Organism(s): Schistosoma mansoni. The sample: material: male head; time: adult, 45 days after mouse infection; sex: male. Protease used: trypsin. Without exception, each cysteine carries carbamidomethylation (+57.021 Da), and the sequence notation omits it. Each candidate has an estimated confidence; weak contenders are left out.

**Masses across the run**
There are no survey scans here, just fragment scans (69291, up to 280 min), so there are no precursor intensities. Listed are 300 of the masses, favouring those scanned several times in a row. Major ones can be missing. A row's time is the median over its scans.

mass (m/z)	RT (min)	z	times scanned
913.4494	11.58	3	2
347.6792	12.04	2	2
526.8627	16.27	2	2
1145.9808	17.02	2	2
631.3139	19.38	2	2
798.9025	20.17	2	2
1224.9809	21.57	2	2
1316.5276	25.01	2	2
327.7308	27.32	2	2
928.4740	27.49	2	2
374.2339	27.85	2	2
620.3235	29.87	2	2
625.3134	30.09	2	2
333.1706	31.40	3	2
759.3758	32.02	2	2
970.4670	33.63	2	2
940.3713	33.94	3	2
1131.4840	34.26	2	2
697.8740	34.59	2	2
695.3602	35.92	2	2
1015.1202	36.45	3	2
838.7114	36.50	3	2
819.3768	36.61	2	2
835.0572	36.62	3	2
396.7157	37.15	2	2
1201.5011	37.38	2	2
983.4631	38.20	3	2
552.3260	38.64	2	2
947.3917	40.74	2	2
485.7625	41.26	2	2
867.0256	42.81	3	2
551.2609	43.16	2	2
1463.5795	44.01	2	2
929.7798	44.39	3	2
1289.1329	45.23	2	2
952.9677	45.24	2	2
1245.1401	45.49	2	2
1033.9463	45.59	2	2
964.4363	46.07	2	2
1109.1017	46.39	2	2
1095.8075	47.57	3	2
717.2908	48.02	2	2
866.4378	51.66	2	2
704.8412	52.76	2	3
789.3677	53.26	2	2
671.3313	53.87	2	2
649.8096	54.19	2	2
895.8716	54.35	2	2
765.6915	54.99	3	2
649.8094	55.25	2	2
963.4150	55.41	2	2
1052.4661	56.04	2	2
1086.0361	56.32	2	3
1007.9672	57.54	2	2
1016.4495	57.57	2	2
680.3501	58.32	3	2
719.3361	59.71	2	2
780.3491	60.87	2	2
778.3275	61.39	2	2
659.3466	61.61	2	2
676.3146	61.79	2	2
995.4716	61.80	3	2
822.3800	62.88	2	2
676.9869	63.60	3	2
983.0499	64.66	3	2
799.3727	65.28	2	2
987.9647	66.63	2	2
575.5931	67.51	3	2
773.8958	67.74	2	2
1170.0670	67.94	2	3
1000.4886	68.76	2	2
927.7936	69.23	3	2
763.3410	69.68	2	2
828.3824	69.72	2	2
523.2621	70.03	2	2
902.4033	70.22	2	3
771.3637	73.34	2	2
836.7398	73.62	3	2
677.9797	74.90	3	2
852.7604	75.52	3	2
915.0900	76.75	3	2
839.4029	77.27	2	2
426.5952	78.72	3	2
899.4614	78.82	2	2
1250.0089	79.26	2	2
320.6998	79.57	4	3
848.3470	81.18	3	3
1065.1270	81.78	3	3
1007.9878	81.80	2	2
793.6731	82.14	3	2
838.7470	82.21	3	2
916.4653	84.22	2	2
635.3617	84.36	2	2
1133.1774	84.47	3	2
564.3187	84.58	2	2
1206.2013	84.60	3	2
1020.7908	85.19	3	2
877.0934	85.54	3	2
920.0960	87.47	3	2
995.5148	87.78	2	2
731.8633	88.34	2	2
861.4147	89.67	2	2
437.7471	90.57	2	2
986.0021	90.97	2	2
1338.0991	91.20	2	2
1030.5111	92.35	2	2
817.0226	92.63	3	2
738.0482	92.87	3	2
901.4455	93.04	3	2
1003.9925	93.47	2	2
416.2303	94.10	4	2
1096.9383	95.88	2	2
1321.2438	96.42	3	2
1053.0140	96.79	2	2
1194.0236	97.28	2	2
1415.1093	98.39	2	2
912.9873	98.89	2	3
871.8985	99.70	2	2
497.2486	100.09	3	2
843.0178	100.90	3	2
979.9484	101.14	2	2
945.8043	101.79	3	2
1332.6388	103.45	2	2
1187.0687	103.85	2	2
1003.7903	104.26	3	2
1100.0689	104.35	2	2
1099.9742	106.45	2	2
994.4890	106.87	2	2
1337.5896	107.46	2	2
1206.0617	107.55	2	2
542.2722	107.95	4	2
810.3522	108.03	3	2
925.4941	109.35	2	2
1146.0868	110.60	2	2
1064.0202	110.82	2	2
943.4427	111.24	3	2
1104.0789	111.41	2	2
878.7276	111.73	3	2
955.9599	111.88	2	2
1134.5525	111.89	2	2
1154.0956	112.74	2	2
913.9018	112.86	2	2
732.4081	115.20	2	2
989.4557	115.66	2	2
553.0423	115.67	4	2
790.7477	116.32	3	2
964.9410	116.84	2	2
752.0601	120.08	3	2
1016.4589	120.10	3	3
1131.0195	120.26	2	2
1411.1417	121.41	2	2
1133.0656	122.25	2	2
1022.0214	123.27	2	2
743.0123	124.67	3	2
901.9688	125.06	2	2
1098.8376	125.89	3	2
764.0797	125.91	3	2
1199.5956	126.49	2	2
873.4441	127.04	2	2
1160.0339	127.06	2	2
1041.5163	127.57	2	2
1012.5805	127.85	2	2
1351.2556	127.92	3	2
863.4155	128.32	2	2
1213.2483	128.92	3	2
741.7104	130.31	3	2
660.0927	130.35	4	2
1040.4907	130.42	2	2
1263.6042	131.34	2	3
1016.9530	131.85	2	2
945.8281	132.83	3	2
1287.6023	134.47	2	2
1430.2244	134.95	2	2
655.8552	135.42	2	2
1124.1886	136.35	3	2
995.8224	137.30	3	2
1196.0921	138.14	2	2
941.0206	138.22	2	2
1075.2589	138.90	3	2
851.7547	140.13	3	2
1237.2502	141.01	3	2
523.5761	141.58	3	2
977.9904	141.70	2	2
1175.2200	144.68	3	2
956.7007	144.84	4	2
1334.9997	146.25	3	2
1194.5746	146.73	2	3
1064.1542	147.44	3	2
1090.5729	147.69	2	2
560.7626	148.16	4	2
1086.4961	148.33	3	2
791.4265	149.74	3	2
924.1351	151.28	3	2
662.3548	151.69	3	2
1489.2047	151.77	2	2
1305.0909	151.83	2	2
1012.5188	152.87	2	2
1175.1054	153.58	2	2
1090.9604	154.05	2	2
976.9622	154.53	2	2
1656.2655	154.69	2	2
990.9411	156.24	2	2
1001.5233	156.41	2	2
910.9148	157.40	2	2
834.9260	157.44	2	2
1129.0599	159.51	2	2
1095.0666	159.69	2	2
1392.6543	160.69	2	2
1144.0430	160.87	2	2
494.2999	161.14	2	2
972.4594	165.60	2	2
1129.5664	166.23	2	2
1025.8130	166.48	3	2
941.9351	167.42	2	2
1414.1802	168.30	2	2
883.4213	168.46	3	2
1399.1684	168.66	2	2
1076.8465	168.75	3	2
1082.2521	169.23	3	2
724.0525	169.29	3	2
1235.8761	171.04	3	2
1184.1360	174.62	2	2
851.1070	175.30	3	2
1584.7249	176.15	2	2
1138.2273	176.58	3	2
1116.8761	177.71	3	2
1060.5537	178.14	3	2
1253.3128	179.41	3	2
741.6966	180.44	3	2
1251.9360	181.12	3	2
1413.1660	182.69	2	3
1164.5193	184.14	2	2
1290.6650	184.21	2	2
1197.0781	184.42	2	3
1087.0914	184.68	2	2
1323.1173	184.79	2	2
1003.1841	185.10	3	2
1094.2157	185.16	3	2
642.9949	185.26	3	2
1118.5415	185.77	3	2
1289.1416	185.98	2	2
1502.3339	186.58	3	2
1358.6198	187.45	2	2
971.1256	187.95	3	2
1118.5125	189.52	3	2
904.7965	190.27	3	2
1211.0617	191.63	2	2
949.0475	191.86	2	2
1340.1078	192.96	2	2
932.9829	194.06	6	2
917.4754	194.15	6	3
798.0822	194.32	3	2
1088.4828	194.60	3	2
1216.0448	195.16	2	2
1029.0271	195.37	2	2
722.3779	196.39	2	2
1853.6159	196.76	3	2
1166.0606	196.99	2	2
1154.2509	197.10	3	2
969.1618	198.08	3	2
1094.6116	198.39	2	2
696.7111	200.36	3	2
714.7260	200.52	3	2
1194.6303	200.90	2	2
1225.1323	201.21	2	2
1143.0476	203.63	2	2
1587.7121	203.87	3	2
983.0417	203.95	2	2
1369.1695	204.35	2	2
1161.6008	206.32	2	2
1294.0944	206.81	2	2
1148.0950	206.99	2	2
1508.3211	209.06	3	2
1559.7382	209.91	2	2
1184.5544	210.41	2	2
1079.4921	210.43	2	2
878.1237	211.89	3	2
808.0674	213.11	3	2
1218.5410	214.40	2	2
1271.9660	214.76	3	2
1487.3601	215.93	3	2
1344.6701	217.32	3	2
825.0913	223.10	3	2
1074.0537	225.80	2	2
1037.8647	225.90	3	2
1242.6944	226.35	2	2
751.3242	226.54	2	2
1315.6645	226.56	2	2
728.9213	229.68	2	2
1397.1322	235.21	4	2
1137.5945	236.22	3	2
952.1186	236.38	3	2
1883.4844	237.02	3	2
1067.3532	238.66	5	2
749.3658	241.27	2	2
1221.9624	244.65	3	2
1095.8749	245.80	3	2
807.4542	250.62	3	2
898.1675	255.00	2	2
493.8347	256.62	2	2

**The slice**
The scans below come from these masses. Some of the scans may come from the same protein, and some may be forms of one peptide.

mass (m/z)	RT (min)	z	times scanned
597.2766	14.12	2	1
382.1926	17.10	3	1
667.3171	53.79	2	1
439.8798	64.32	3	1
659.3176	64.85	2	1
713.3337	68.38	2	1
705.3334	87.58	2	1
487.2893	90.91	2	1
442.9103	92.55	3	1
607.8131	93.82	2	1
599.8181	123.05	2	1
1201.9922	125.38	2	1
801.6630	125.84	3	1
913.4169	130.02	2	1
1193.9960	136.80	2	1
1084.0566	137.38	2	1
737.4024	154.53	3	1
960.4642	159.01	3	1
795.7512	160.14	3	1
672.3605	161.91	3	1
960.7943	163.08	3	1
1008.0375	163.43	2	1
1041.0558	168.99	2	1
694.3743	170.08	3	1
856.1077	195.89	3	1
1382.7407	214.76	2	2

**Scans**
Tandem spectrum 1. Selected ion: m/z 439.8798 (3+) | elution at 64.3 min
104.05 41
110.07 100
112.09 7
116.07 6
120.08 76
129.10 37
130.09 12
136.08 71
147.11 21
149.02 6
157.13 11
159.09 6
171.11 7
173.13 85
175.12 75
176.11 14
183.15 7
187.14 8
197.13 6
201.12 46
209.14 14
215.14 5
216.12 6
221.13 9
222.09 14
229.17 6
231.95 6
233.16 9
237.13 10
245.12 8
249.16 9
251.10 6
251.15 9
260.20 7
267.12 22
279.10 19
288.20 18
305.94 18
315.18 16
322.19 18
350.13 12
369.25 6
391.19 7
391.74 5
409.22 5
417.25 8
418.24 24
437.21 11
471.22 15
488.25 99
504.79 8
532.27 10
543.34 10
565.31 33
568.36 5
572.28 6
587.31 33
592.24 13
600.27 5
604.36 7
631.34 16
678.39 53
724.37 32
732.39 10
Sequences that fit:
- MYDALHVPTDR	very high, 99%
What each peak is:
imm(H) 110.07
y4 488.25
y1 175.12
imm(Y) 136.08
imm(M) 104.05
y5 587.31
y6 724.37
a2 267.12
ALH internal 322.19
y4-NH3 471.22
YDA internal 350.13
DALH internal 437.21
imm(R-NH3) 112.09
y3 391.19

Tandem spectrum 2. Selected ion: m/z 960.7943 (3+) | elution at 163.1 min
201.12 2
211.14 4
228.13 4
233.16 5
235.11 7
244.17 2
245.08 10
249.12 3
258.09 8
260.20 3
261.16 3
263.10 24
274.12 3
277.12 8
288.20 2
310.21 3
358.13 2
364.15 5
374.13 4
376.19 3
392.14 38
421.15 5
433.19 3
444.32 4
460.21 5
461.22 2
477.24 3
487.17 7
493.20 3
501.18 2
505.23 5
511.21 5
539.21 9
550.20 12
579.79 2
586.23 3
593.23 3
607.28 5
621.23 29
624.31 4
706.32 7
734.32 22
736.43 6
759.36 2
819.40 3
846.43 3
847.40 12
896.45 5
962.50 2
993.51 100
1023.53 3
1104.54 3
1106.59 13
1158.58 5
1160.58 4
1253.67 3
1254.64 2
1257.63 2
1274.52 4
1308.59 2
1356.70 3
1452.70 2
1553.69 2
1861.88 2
Sequences that fit: not identified

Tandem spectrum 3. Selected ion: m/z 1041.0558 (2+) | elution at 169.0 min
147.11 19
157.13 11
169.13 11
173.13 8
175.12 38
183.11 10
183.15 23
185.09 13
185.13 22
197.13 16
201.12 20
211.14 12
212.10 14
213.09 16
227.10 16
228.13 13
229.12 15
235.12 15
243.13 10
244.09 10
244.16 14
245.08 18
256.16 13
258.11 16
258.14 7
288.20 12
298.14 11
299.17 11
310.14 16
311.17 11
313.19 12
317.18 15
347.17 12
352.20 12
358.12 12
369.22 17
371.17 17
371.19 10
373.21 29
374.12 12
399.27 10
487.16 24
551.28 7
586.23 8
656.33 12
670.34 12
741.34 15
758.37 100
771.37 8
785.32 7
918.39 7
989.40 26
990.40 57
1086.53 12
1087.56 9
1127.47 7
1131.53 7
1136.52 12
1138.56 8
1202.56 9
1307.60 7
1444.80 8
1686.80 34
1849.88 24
Sequences that fit:
- ALAADLDLLVNTIPNSSPEK	high, 90%
What each peak is:
y7 758.37
y3 373.21
b2 185.13
y1 147.11
AAD internal 258.11
y7-NH3 741.34
b3 256.16
b7 670.34
y10 1086.53
a2 157.13
LAAD internal 371.19
y2-H2O 258.14

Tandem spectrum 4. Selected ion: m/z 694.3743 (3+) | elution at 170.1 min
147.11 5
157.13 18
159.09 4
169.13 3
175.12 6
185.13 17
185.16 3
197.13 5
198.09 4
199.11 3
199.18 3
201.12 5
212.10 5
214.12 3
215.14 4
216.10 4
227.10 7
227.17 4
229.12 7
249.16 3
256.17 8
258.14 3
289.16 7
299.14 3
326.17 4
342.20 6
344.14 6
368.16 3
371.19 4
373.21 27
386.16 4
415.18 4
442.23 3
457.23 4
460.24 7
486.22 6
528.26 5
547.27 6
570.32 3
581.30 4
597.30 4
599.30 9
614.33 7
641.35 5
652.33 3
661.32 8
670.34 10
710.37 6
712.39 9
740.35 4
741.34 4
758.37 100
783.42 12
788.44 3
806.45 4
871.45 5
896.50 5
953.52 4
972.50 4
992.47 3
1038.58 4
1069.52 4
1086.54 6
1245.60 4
Same neutral mass as scan 3, in a different charge state. Shared peaks include scan 3's b2, b3, b7, y1, y3, y7 and y10.
Sequences that fit:
- ALAADLDLLVNTIPNSSPEK	very high, 99%
What each peak is:
y7 758.37
y3 373.21
a2 157.13
b2 185.13
b8 783.42
b7 670.34
y6 661.32
b3 256.17
y4 460.24
DL internal 229.12
PE internal 227.10
y10 1086.54
y5 547.27
DLD internal 344.14
LDL internal 342.20
DL-CO internal 201.12
b9 896.50
PN internal 212.10
y8 871.45
y1 147.11
TI-H2O internal 197.13
PNSS internal 386.16
DLDL internal 457.23
NT-H2O internal 198.09
y10-NH3 1069.52
y7-NH3 741.34
TI internal 215.14
ADLD internal 415.18
NT internal 216.10
y9 972.50
LAAD internal 371.19
LL internal 227.17
y7-H2O 740.35
PNS internal 299.14
VN internal 214.12
LL-CO internal 199.18
b7-H2O 652.33
b5 442.23
y2-H2O 258.14
PE-CO internal 199.11

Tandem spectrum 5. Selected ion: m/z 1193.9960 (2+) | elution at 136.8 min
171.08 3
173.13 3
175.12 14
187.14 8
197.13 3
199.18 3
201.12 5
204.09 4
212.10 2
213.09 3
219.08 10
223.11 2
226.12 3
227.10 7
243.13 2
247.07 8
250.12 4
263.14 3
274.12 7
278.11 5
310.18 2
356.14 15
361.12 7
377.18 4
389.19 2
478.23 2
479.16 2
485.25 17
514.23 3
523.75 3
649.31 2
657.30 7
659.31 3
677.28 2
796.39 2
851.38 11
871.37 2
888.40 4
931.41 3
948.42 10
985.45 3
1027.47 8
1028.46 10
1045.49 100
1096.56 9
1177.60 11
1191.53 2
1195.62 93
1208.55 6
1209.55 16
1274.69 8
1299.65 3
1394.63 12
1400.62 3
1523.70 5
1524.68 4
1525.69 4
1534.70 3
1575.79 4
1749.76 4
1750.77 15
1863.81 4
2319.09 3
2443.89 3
Sequences that fit:
- DMNYNPEEWYPPGHGDFYR	very high, 99%
What each peak is:
y9 1045.49
y3 485.25
PEE internal 356.14
y1 175.12
y11 1394.63
y7 851.38
y8 948.42
y9-NH3 1028.46
a2 219.08
b2 247.07
y9-H2O 1027.47
y5 657.30
PE internal 227.10
b3 361.12
y10 1208.55
NY internal 278.11
y14 1749.76
NY-CO internal 250.12
y15 1863.81
y9-H2O^2 514.23
y8-NH3 931.41
y10-NH3 1191.53
NP internal 212.10

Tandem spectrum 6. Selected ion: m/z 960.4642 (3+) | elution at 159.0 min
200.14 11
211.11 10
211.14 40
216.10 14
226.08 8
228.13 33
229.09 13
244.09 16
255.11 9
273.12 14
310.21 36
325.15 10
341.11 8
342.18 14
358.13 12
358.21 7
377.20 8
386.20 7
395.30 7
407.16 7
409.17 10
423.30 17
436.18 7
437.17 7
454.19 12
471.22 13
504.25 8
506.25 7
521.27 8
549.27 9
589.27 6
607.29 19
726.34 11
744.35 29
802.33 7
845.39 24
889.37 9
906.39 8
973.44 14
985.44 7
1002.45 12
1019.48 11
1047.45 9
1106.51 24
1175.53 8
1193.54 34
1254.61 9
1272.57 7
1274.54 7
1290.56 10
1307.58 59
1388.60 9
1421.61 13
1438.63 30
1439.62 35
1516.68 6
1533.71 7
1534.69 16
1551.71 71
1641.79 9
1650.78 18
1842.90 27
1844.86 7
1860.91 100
Sequences that fit:
- LNNEYGTNIPLVLMNSFNTHTETEK	very high, 99%
What each peak is:
y16 1860.91
y13 1551.71
y11 1307.58
IP internal 211.14
PLV internal 310.21
y12 M+1 1439.62
y10 1193.54
b2 228.13
y12 1438.63
y6 744.35
y16-H2O 1842.90
y7 845.39
y9 1106.51
y5 607.29
y14 1650.78
IPLV internal 423.30
y13-NH3 1534.69
NE internal 244.09
GTN internal 273.12
b3 342.18
TN internal 216.10
b4 471.22
y12-NH3 1421.61
NN internal 229.09
b9-NH3 1002.45
b4-NH3 454.19
NNE internal 358.13
y6-H2O 726.34
a2 200.14
b9 1019.48
y11-NH3 1290.56
b2-NH3 211.11
b3-NH3 325.15
GTN-H2O internal 255.11
b8-NH3 889.37
y3 377.20
NE-H2O internal 226.08
y10-H2O 1175.53
b8 906.39
y13-H2O 1533.71
y4 506.25
NEY internal 407.16
YGTN internal 436.18
GTNI internal 386.20

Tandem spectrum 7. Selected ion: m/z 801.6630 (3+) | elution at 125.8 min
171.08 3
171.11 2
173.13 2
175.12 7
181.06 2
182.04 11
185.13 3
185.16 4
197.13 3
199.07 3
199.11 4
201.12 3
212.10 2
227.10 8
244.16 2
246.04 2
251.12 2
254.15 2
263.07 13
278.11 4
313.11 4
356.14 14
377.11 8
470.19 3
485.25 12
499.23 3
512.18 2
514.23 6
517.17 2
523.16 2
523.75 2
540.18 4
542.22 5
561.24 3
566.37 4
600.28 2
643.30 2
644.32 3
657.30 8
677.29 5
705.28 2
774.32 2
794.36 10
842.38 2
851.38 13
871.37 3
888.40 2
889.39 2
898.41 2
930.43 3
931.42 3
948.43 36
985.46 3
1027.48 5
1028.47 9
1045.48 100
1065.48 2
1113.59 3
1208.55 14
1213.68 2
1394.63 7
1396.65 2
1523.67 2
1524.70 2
Compared with scan 5, this peptide measures about 15.99 Da heavier. The peaks in common include that scan's y1, y3, y5, y7, y8, y9, y10 and y11. Moved by the same mass: scan 5's b2 to 263.07, b3 to 377.11.
Sequences that fit:
- DM(ox)NYNPEEWYPPGHGDFYR	very high, 99%
What each peak is:
y9 1045.48
y8 948.43
PEE internal 356.14
y10 1208.55
b2 263.07
y7 851.38
y3 485.25
y6 794.36
y9-NH3 1028.47
PE internal 227.10
y5 657.30
b3 377.11
y1 175.12
y11 1394.63
PEEW internal 542.22
y9-H2O 1027.48
PE-CO internal 199.11
b3-CH4SO 313.11
b4 540.18
NY internal 278.11
PPGHGD internal 561.24
y8-H2O 930.43
b2-CH4SO 199.07
NPEE internal 470.19
NP internal 212.10
a4 512.18
y12 1523.67
y4 600.28

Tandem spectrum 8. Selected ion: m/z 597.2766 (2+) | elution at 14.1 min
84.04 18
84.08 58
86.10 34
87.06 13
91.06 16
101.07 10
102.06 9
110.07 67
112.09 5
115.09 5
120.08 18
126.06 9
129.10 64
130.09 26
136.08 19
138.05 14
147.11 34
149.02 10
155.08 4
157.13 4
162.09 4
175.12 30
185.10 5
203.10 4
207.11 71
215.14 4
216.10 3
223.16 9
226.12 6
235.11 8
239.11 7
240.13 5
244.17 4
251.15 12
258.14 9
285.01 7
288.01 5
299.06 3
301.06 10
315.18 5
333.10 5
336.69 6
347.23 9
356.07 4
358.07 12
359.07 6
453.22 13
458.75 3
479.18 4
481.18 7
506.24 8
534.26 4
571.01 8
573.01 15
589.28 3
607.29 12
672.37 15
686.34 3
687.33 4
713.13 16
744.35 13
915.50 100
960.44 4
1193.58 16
Relative to scan 6, the neutral mass is about 1685.83 Da lighter. Shared peaks include that scan's y4, y5 and y6.
Sequences that fit:
- SFNTHTETEK	very high, 99%
What each peak is:
a2 207.11
imm(H) 110.07
y1-H2O 129.10
imm(K-NH3) 84.08
y1 147.11
y1-NH3 130.09
imm(E-H2O) 84.04
imm(F) 120.08
imm(N) 87.06
y6 744.35
y5 607.29
y2-H2O 258.14
imm(E) 102.06
y4 506.24
b2 235.11
y5-H2O 589.28

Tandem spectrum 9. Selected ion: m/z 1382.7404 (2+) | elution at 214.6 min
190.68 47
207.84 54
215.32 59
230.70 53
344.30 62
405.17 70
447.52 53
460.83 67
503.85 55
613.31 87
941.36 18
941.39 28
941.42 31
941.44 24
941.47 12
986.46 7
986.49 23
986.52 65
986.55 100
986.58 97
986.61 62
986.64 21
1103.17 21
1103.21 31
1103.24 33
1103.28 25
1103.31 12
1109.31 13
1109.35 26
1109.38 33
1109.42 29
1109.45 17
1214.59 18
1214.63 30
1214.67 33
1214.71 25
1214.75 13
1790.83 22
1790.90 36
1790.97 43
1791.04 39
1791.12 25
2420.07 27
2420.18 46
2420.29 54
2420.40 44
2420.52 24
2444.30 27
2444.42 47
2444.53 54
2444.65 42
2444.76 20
Sequences that fit:
- TTSDLLLVMSNLYVLDGGSLSLSPLR	low, 60%
What each peak is:
y10 986.55
b6-H2O 613.31
b4 405.17
y17 1790.97
y12 1214.67

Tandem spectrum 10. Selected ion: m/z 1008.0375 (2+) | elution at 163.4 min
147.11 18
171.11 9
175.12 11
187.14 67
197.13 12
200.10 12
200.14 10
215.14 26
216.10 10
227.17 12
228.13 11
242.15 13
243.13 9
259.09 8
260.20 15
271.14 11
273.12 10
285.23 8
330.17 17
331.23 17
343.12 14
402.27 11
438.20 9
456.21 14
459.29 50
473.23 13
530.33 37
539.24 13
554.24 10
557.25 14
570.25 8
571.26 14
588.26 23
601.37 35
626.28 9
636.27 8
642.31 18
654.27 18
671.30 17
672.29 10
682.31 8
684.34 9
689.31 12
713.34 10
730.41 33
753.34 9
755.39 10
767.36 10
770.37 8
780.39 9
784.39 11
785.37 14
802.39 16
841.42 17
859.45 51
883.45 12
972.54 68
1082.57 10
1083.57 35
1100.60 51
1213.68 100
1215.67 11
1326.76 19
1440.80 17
Sequences that fit:
- TLDSGTNILQLEEAAGAAIK	very high, 99%
What each peak is:
y12 1213.68
y10 972.54
a2 187.14
y9 859.45
y11 1100.60
y5 459.29
y6 530.33
y11-NH3 1083.57
y7 601.37
y8 730.41
b2 215.14
y13 1326.76
y1 147.11
y14 1440.80
y3 331.23
b7-H2O 671.30
b3 330.17
b8 802.39
y2 260.20
b5-H2O 456.21
b6-H2O 557.25
b8-NH3 785.37
LQ internal 242.15
AAG internal 200.10
IL internal 227.17
b7 689.31
b2-H2O 197.13
NI internal 228.13
b8-H2O 784.39
y4 402.27
AAGA internal 271.14
NI-CO internal 200.14
TN internal 216.10
b7-NH3 672.29
GTN internal 273.12
LE internal 243.13
EE internal 259.09

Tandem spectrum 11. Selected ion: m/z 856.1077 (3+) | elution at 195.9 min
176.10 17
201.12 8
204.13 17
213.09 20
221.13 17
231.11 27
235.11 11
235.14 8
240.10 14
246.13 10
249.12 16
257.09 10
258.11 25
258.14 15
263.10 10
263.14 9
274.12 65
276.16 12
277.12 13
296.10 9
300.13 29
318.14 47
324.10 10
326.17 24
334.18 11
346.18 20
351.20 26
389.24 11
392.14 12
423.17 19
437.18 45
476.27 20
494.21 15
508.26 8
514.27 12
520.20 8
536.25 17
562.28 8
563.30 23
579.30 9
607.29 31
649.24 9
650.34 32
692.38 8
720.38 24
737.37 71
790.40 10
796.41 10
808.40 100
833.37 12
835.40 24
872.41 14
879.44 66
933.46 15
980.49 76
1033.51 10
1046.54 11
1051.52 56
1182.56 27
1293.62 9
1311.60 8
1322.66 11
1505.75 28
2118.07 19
Sequences that fit:
- FTSIPDLLELDHLTVSGDVYFGK	high, 90%
What each peak is:
b3-H2O 318.14
b2-H2O 231.11
y3 351.20
y19 2118.07
y3^2 176.10
a2 221.13
y2 204.13
b2 249.12
y8 872.41
y4 514.27
y3-NH3 334.18
y12 1322.66

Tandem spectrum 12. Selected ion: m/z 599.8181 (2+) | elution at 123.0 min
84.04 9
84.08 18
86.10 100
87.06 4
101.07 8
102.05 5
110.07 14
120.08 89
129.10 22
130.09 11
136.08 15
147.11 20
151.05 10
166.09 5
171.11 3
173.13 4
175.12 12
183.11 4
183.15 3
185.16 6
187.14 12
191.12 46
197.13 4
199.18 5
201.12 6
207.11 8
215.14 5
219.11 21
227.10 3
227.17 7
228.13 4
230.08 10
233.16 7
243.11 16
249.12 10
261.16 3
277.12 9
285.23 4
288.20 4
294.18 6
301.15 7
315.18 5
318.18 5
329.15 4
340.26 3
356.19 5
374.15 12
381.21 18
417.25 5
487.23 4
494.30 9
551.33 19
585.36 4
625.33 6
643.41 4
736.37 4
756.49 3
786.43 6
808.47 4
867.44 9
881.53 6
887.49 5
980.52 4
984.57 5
Sequences that fit:
- AFINQMISFK	very high, 99%
What each peak is:
imm(L/I) 86.10
imm(F) 120.08
a2 191.12
y1-H2O 129.10
b2 219.11
y1 147.11
imm(K-NH3) 84.08
y3 381.21
NQ internal 243.11
NQM internal 374.15
y1-NH3 130.09
y7 867.44
y4 494.30
imm(Q-NH3) 84.04
imm(Q) 101.07
FI-CO internal 233.16
y5 625.33
y2 294.18
IS internal 201.12
INQ internal 356.19
IN internal 228.13
INQM internal 487.23
y8 980.52
IS-CO internal 173.13
IS-H2O internal 183.11
y6-NH3 736.37
imm(N) 87.06
FI internal 261.16

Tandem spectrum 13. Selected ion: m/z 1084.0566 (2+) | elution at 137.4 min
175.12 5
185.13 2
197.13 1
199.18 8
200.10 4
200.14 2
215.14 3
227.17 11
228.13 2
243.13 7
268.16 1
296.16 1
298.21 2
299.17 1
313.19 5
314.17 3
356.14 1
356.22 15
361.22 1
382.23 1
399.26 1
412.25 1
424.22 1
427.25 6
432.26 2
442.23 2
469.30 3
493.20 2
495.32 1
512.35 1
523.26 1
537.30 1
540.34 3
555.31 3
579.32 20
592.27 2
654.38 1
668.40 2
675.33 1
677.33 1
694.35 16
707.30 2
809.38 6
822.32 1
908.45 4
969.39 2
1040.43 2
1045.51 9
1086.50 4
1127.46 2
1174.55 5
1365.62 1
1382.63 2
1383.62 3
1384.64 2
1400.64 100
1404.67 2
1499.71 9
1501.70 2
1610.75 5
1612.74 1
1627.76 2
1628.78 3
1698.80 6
Sequences that fit:
- LLELAQVPEEHVDDFASVR	very high, 99%
What each peak is:
y12 1400.64
y5 579.32
y6 694.35
b3 356.22
b2 227.17
y9 1045.51
y13 1499.71
a2 199.18
LE internal 243.13
LELA internal 427.25
y15 1698.80
y7 809.38
y10 1174.55
y14-NH3 1610.75
LAQ internal 313.19
y1 175.12
y8 908.45
AQ internal 200.10
b4 469.30
b5 540.34
LE-CO internal 215.14
ELA internal 314.17
y14 M+1 1628.78
y12-NH3 1383.62
PEEHV internal 592.27
y12-H2O 1382.63
ELAQ internal 442.23
y4 432.26
PEEH internal 493.20
b6 668.40
LA internal 185.13
QV-CO internal 200.14
QV internal 228.13
y14 1627.76
PEEHVD internal 707.30
VP internal 197.13
AQV internal 299.17
y3 361.22
LAQV internal 412.25
a5 512.35
PEE internal 356.14
y6-NH3 677.33
ELA-H2O internal 296.16

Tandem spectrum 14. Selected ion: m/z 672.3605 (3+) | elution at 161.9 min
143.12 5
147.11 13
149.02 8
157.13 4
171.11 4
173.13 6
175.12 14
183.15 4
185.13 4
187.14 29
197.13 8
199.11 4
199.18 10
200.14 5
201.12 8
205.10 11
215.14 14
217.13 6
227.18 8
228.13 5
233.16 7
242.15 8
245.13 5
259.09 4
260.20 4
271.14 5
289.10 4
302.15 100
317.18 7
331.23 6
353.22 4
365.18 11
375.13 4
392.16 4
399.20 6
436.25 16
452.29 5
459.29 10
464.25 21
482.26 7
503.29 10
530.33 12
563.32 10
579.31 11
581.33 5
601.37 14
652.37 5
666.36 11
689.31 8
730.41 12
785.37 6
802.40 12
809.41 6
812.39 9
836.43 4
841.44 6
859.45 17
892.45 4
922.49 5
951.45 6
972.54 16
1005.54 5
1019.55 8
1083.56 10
Same neutral mass as scan 10, in a different charge state, but 2 min earlier. Shared peaks include that scan's y2, y3, y5, y6, y7, y8, y9 and y10.
Sequences that fit:
- TLDSGTNILQLEEAAGAAIK	very high, 99%
What each peak is:
a2 187.14
y9 859.45
y10 972.54
b2 215.14
y7 601.37
y1 147.11
y8 730.41
y6 530.33
b8 802.40
prec-H2O^3 666.36
y5 459.29
y11-NH3 1083.56
b7 689.31
b2-H2O 197.13
y3 331.23
y9-H2O 841.44
b8-NH3 785.37
AAGA internal 271.14
y18-NH3^2 892.45
y2 260.20

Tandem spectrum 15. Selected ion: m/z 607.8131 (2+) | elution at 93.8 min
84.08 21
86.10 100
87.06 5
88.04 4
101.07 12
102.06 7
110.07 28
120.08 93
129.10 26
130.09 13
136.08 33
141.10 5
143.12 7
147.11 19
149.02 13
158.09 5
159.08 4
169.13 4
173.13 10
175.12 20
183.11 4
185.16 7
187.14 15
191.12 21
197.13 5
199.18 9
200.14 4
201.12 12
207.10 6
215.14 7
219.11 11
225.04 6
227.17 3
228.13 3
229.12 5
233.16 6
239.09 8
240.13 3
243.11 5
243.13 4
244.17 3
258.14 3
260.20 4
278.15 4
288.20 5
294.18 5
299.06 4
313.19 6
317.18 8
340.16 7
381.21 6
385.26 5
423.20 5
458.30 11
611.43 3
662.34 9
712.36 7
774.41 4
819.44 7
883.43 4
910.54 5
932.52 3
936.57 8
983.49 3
Against scan 12, this peptide measures about 15.99 Da heavier. Shared peaks include that scan's b2, y1, y2 and y3. Shifted by that mass: scan 12's y7 to 883.43.
Sequences that fit:
- AFINQM(ox)ISFK	very high, 99%
What each peak is:
imm(L/I) 86.10
imm(F) 120.08
y1-H2O 129.10
a2 191.12
imm(K-NH3) 84.08
y1 147.11
y1-NH3 130.09
imm(Q) 101.07
b2 219.11
y7-CH4SO 819.44
y3 381.21
imm(N) 87.06
y2 294.18
y7 883.43
y8-CH4SO 932.52

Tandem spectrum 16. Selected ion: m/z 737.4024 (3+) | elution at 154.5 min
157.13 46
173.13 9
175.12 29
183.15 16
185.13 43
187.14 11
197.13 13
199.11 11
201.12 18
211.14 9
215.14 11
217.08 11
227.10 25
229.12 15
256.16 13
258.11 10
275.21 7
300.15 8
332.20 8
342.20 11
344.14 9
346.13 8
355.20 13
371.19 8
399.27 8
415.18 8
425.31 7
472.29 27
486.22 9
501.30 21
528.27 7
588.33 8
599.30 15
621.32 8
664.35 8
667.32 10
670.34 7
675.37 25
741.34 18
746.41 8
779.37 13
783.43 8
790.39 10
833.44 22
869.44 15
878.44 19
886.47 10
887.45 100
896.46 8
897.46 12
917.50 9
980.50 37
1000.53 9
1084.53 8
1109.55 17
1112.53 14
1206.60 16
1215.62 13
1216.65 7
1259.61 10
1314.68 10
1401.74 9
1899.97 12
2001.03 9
Relative to scan 4, this peptide measures about 129.08 Da heavier. The peaks in common include scan 4's b2, b3, b7 and b8. Moved by the same mass: that scan's y6 to 790.39 (y7 here), y7 to 887.45 (y8 here), y8 to 1000.53 (y9 here), y10 to 1215.62 (y11 here).
Sequences that fit:
- ALAADLDLLVNTIPN(deam)SSPEKK	very high, 99%
What each peak is:
y8 887.45
a2 157.13
b2 185.13
y6 675.37
y4 501.30
y8-H2O 869.44
y11-H2O^2 599.30
b3 256.16
PEK internal 355.20
y11 1215.62
LDL internal 342.20
y7 790.39
AAD internal 258.11
y12 1314.68
DLD internal 344.14
y9 1000.53
b8 783.43
y5 588.33
LAAD internal 371.19
ADL internal 300.15
ADLD internal 415.18
b7 670.34
y2 275.21

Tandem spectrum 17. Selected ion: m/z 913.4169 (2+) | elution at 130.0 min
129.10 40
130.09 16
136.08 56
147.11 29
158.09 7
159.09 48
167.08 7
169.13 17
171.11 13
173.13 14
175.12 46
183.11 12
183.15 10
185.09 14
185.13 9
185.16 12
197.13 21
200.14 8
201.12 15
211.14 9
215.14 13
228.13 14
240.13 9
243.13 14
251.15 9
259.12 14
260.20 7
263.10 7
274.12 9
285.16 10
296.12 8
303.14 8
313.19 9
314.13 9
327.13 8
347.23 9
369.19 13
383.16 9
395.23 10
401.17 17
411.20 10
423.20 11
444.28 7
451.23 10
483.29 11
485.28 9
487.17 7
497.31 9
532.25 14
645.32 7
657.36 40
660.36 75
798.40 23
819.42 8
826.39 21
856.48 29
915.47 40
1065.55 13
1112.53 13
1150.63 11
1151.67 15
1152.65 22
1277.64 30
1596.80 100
Sequences that fit:
- FDWNMM(ox)EPVPSESIK	low, 50%
- FDWNM(ox)MEPVPSESIK	very low, 35%
The peaks do not settle the modification site.
What each peak is under the best match:
y6 660.36
imm(W) 159.09
y1-H2O 129.10
y1 147.11
y8 856.48
y1-NH3 130.09
y3 347.23
b2 263.10
y2 260.20

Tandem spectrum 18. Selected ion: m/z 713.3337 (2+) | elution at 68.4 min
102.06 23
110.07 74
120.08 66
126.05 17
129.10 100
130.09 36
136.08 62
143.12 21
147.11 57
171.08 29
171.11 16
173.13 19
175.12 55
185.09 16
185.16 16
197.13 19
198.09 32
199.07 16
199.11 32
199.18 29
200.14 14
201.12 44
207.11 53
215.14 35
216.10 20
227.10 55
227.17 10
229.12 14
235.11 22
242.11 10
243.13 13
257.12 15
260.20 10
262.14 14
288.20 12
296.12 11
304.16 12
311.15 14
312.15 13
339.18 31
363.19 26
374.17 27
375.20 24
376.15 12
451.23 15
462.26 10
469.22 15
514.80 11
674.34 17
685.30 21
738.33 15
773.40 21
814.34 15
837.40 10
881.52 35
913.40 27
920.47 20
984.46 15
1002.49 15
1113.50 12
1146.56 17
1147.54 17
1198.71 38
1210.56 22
Sequences that fit:
- QSPEFVM(ox)EVTDK	very high, 99%
What each peak is:
y1-H2O 129.10
imm(F) 120.08
y1 147.11
y1-NH3 130.09
b2-H2O 198.09
PEF internal 374.17
y3 363.19
imm(E) 102.06
y10 1210.56
y7-CH4SO 773.40
y8-CH4SO 920.47
b2 216.10
y6-CH4SO 674.34
y10-CH4SO 1146.56
b2-NH3 199.07
y8 984.46
y6 738.33
y2 262.14
VM(ox)E internal 376.15
y9 1113.50
b3-NH3 296.12
y7 837.40
y4 462.26

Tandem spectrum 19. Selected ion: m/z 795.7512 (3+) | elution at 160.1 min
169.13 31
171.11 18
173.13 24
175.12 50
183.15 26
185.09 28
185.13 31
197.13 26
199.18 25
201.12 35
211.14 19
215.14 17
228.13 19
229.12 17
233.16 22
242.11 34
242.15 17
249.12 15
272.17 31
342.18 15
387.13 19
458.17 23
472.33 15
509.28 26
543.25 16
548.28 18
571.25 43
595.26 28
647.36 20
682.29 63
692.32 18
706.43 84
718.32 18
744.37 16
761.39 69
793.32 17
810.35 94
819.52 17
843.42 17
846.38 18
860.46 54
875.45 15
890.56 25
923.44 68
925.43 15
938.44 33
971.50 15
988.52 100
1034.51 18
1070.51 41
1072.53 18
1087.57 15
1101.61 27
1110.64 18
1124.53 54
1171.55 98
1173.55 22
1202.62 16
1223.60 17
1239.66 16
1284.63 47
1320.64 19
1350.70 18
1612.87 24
Sequences that fit:
- KYQQVNVQILTFLQSCYPR	very high, 99%
What each peak is:
b8 988.52
y9 1171.55
y6 810.35
b6 761.39
y7 923.44
y5 682.29
b7 860.46
y1 175.12
y10 1284.63
y8 1070.51
y2 272.17
y4 595.26
b9 1101.61
LT-H2O internal 197.13
b5 647.36
QV internal 228.13
b4 548.28
LT internal 215.14
QI internal 242.15
y6-NH3 793.32
b6-NH3 744.37
QVN internal 342.18
b8-NH3 971.50
TF internal 249.12

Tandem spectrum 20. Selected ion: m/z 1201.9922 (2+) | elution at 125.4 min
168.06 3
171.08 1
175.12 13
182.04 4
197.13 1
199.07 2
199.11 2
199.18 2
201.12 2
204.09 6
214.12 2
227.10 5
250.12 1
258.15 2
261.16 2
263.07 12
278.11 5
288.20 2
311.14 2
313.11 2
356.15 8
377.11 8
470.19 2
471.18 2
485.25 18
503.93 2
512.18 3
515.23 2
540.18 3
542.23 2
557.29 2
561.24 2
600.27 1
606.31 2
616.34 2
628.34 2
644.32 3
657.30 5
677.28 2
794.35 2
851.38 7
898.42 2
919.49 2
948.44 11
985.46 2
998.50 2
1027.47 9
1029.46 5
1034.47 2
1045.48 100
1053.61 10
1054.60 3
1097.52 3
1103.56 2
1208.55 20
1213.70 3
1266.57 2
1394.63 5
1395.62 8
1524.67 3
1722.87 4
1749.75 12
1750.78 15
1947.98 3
Same neutral mass as scan 7, in a different charge state and at about the same time. Shared peaks include scan 7's y4, y5, y6, y7, y8, y9, y10 and y11.
Sequences that fit:
- DM(ox)NYNPEEWYPPGHGDFYR	very high, 99%
What each peak is:
y9 1045.48
y10 1208.55
y3 485.25
y1 175.12
b2 263.07
y14 1749.75
y8 948.44
y9-H2O 1027.47
PEE internal 356.15
b3 377.11
y7 851.38
y5 657.30
PE internal 227.10
y11 1394.63
NY internal 278.11
a4 512.18
b4 540.18
PE-CO internal 199.11
b3-CH4SO 313.11
NPEE internal 470.19
b2-CH4SO 199.07
y6 794.35
FY internal 311.14
NY-CO internal 250.12
y4 600.27

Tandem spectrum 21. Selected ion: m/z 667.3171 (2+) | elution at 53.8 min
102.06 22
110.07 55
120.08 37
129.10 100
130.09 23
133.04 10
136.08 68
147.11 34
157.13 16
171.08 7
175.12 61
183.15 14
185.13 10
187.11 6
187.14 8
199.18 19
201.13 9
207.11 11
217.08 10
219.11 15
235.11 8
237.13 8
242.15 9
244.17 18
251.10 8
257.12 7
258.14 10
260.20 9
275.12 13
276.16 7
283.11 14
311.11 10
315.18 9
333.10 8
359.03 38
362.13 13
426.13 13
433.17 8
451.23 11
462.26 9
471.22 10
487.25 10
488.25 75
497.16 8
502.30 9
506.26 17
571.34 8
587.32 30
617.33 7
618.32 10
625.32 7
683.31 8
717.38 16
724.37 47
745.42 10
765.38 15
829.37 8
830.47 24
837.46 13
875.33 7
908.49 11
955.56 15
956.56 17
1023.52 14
Compared with scan 1, the neutral mass is about 16.00 Da heavier. Recurring here: scan 1's y1, y4, y5 and y6.
Sequences that fit:
- M(ox)YDALHVPTDR	very high, 99%
What each peak is:
y4 488.25
imm(Y) 136.08
y1 175.12
imm(H) 110.07
y6 724.37
y5 587.32
a2 283.11
y9 1023.52
b3-CH4SO 362.13
b3 426.13
y7 837.46
y8 908.49
b2 311.11
y4-NH3 471.22
b6-CH4SO 683.31
b4-CH4SO 433.17
b4 497.16
Further peaks fit a co-eluting peptide: CTDPIKDVVER [z=2] - y4 502.30, y5 617.33, y6 745.42, y8 955.56

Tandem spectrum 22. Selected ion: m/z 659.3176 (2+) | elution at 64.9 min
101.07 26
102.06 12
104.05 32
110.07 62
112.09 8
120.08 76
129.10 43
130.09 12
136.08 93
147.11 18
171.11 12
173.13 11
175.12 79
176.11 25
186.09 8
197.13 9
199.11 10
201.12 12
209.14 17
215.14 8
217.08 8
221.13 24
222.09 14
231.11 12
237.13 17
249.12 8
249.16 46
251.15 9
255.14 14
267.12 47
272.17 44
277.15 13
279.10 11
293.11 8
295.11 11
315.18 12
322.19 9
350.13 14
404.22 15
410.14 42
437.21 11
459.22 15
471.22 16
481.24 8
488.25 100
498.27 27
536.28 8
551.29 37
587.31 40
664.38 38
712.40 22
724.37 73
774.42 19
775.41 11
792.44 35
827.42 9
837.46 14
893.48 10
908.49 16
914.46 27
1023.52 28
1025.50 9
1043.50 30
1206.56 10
Same neutral mass as scan 1, at another charge. Recurring here: scan 1's y1, y4, y5 and y6.
Sequences that fit:
- MYDALHVPTDR	very high, 99%
What each peak is:
y4 488.25
imm(Y) 136.08
y1 175.12
y6 724.37
imm(H) 110.07
a2 267.12
b3 410.14
y5 587.31
imm(M) 104.05
y9 1023.52
HV-CO internal 209.14
HV internal 237.13
y4-NH3 471.22
y8 908.49
YDA internal 350.13
y7 837.46
PT-CO internal 171.11
DALH internal 437.21
b2 295.11
YD internal 279.10
PT internal 199.11
VP internal 197.13
LH internal 251.15
ALH internal 322.19
imm(R-NH3) 112.09
TD internal 217.08

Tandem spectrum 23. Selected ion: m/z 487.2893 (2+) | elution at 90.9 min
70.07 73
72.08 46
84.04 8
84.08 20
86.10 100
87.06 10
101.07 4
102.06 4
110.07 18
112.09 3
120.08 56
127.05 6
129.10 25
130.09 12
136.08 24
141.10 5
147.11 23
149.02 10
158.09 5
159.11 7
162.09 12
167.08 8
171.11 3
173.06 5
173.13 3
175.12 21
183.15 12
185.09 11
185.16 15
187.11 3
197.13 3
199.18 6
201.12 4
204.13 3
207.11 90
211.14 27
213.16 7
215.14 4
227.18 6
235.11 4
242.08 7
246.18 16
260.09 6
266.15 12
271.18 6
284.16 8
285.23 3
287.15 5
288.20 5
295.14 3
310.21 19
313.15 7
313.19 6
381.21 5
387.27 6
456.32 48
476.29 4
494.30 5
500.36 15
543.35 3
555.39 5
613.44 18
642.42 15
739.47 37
Sequences that fit:
- SFPSVPLVK	very high, 99%
What each peak is:
imm(L/I) 86.10
a2 207.11
imm(P) 70.07
imm(F) 120.08
y4 456.32
imm(V) 72.08
y7 739.47
PL internal 211.14
y1-H2O 129.10
y1 147.11
imm(K-NH3) 84.08
VPL internal 310.21
y2 246.18
LV-CO internal 185.16
y6 642.42
PL-CO internal 183.15
y1-NH3 130.09
PSV-H2O internal 266.15
PS internal 185.09
PS-H2O internal 167.08
PSV internal 284.16
SV-CO internal 159.11
LV internal 213.16
PSVPL internal 494.30
y5 555.39
PSVP internal 381.21
b2 235.11
VP internal 197.13
SV internal 187.11

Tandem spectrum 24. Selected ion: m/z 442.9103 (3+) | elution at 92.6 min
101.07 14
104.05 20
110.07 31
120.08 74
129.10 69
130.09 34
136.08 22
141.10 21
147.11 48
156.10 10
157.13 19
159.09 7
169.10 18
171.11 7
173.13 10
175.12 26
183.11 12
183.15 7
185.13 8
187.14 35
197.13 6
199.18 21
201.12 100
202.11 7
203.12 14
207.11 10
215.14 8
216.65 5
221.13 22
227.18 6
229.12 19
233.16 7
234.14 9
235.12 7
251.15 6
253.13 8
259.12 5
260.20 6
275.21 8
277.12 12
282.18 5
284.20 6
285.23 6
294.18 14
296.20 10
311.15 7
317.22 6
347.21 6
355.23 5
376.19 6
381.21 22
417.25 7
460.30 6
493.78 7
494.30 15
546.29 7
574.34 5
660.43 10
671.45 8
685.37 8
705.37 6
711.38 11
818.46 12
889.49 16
Relative to scan 12, this peptide measures about 128.09 Da heavier. Shared peaks include scan 12's y1, y2, y3 and y4.
Sequences that fit:
- KAFINQMISFK	high, 90%
What each peak is:
imm(F) 120.08
y1-H2O 129.10
y1 147.11
y1-NH3 130.09
y3 381.21
imm(M) 104.05
y4 494.30
imm(Q) 101.07
y2 294.18
b2-NH3 183.11
b6-NH3 685.37
b4 460.30
b3 347.21
b5 574.34

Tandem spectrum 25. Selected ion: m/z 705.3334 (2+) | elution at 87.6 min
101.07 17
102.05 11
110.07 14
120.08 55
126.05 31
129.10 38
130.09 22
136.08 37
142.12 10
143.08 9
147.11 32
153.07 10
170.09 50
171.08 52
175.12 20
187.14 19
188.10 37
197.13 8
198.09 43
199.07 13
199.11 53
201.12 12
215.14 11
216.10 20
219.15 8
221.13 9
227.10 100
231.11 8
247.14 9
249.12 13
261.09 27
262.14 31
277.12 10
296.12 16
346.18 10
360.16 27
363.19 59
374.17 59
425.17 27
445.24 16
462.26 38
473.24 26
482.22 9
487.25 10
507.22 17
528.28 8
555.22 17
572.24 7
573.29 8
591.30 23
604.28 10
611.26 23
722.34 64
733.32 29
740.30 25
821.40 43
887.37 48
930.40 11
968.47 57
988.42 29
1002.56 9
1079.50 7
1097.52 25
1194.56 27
Against scan 18, this peptide measures about 16.00 Da lighter. The peaks in common include scan 18's b2, y1, y2, y3 and y4. Shifted by that mass: scan 18's y6 to 722.34, y7 to 821.40, y8 to 968.47, y9 to 1097.52, y10 to 1194.56.
Sequences that fit:
- QSPEFVMEVTDK	very high, 99%
What each peak is:
PE internal 227.10
y6 722.34
y3 363.19
PEF internal 374.17
y8 968.47
imm(F) 120.08
PE-CO internal 199.11
y7 821.40
b2-H2O 198.09
y1-H2O 129.10
y4 462.26
a2 188.10
y1 147.11
y2 262.14
PEFVME internal 733.32
b4-NH3 425.17
y10 1194.56
VME internal 360.16
ME internal 261.09
PEFV internal 473.24
y9 1097.52
y5 591.30
y1-NH3 130.09
b2 216.10
a1 101.07
EFVM internal 507.22
b3-NH3 296.12
b2-NH3 199.07
EF-CO internal 249.12
VT internal 201.12
imm(E) 102.05
b8-H2O 930.40
PEFVM internal 604.28
EF internal 277.12
FV internal 247.14
VM internal 231.11
FV-CO internal 219.15
y9-H2O 1079.50
b5-NH3 572.24

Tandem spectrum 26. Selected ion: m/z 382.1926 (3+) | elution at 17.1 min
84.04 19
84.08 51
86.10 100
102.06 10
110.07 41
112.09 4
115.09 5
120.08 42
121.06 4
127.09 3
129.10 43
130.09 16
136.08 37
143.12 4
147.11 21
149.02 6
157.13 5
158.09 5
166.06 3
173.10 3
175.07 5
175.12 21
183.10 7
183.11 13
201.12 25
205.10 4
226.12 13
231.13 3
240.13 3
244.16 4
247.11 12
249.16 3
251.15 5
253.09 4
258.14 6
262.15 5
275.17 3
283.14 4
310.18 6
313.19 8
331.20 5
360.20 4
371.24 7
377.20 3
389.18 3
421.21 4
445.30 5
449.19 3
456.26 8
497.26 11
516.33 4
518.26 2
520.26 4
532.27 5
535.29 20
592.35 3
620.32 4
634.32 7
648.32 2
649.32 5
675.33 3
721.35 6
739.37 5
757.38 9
Sequences that fit:
- (pyro)-QYLHDKTEK	very high, 99%
What each peak is:
imm(L/I) 86.10
imm(K-NH3) 84.08
y1-H2O 129.10
imm(H) 110.07
imm(Y) 136.08
y1 147.11
a1 84.04
y1-NH3 130.09
a2 247.11
imm(E) 102.06
y6 757.38
y2-H2O 258.14
y6-H2O 739.37
y5 620.32
y3 377.20

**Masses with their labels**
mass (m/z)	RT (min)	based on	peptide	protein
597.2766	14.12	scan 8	SFNTHTETEK	UTP--glucose-1-phosphate uridylyltransferase (A0A3Q0KM39)
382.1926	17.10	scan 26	(pyro)-QYLHDKTEK	UTP--glucose-1-phosphate uridylyltransferase (A0A3Q0KM39)
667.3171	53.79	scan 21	M(ox)YDALHVPTDR	UTP--glucose-1-phosphate uridylyltransferase (A0A3Q0KM39)
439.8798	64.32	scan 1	MYDALHVPTDR	UTP--glucose-1-phosphate uridylyltransferase (A0A3Q0KM39)
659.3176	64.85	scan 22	MYDALHVPTDR	UTP--glucose-1-phosphate uridylyltransferase (A0A3Q0KM39)
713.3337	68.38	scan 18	QSPEFVM(ox)EVTDK	UTP--glucose-1-phosphate uridylyltransferase (A0A3Q0KM39)
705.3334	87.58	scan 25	QSPEFVMEVTDK	UTP--glucose-1-phosphate uridylyltransferase (A0A3Q0KM39)
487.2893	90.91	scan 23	SFPSVPLVK	UTP--glucose-1-phosphate uridylyltransferase (A0A3Q0KM39)
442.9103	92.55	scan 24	KAFINQMISFK	UTP--glucose-1-phosphate uridylyltransferase (A0A3Q0KM39)
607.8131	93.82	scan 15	AFINQM(ox)ISFK	UTP--glucose-1-phosphate uridylyltransferase (A0A3Q0KM39)
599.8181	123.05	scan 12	AFINQMISFK	UTP--glucose-1-phosphate uridylyltransferase (A0A3Q0KM39)
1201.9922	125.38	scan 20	DM(ox)NYNPEEWYPPGHGDFYR	UTP--glucose-1-phosphate uridylyltransferase (A0A3Q0KM39)
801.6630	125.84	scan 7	DM(ox)NYNPEEWYPPGHGDFYR	UTP--glucose-1-phosphate uridylyltransferase (A0A3Q0KM39)
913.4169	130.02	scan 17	FDWNMM(ox)EPVPSESIK (site uncertain)	UTP--glucose-1-phosphate uridylyltransferase (A0A3Q0KM39)
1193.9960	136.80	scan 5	DMNYNPEEWYPPGHGDFYR	UTP--glucose-1-phosphate uridylyltransferase (A0A3Q0KM39)
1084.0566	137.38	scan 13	LLELAQVPEEHVDDFASVR	UTP--glucose-1-phosphate uridylyltransferase (A0A3Q0KM39)
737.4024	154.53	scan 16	ALAADLDLLVNTIPN(deam)SSPEKK	UTP--glucose-1-phosphate uridylyltransferase (A0A3Q0KM39)
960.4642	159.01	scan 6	LNNEYGTNIPLVLMNSFNTHTETEK	UTP--glucose-1-phosphate uridylyltransferase (A0A3Q0KM39)
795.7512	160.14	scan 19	KYQQVNVQILTFLQSCYPR	UTP--glucose-1-phosphate uridylyltransferase (A0A3Q0KM39)
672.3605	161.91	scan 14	TLDSGTNILQLEEAAGAAIK	UTP--glucose-1-phosphate uridylyltransferase (A0A3Q0KM39)
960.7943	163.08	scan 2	unlabelled	-
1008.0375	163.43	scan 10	TLDSGTNILQLEEAAGAAIK	UTP--glucose-1-phosphate uridylyltransferase (A0A3Q0KM39)
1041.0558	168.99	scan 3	ALAADLDLLVNTIPNSSPEK	UTP--glucose-1-phosphate uridylyltransferase (A0A3Q0KM39)
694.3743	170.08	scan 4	ALAADLDLLVNTIPNSSPEK	UTP--glucose-1-phosphate uridylyltransferase (A0A3Q0KM39)
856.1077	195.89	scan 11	FTSIPDLLELDHLTVSGDVYFGK	UTP--glucose-1-phosphate uridylyltransferase (A0A3Q0KM39)
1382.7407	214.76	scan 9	TTSDLLLVMSNLYVLDGGSLSLSPLR (uncertain)	UTP--glucose-1-phosphate uridylyltransferase (A0A3Q0KM39), if the peptide is right

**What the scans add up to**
- Scans 1, 3, 4, 5, 6, 7, 8, 10, 11, 12, 13, 14, 15, 16, 17, 18, 19, 20, 21, 22, 23, 24, 25 and 26: 16 peptides of UTP--glucose-1-phosphate uridylyltransferase (A0A3Q0KM39). These scans cover residues 20-50, 55-89, 140-164, 168-186, 213-231, 280-291, 310-328, 364-383, 429-437 and 452-474 of its 514 residues. Scan 9 may belong here too.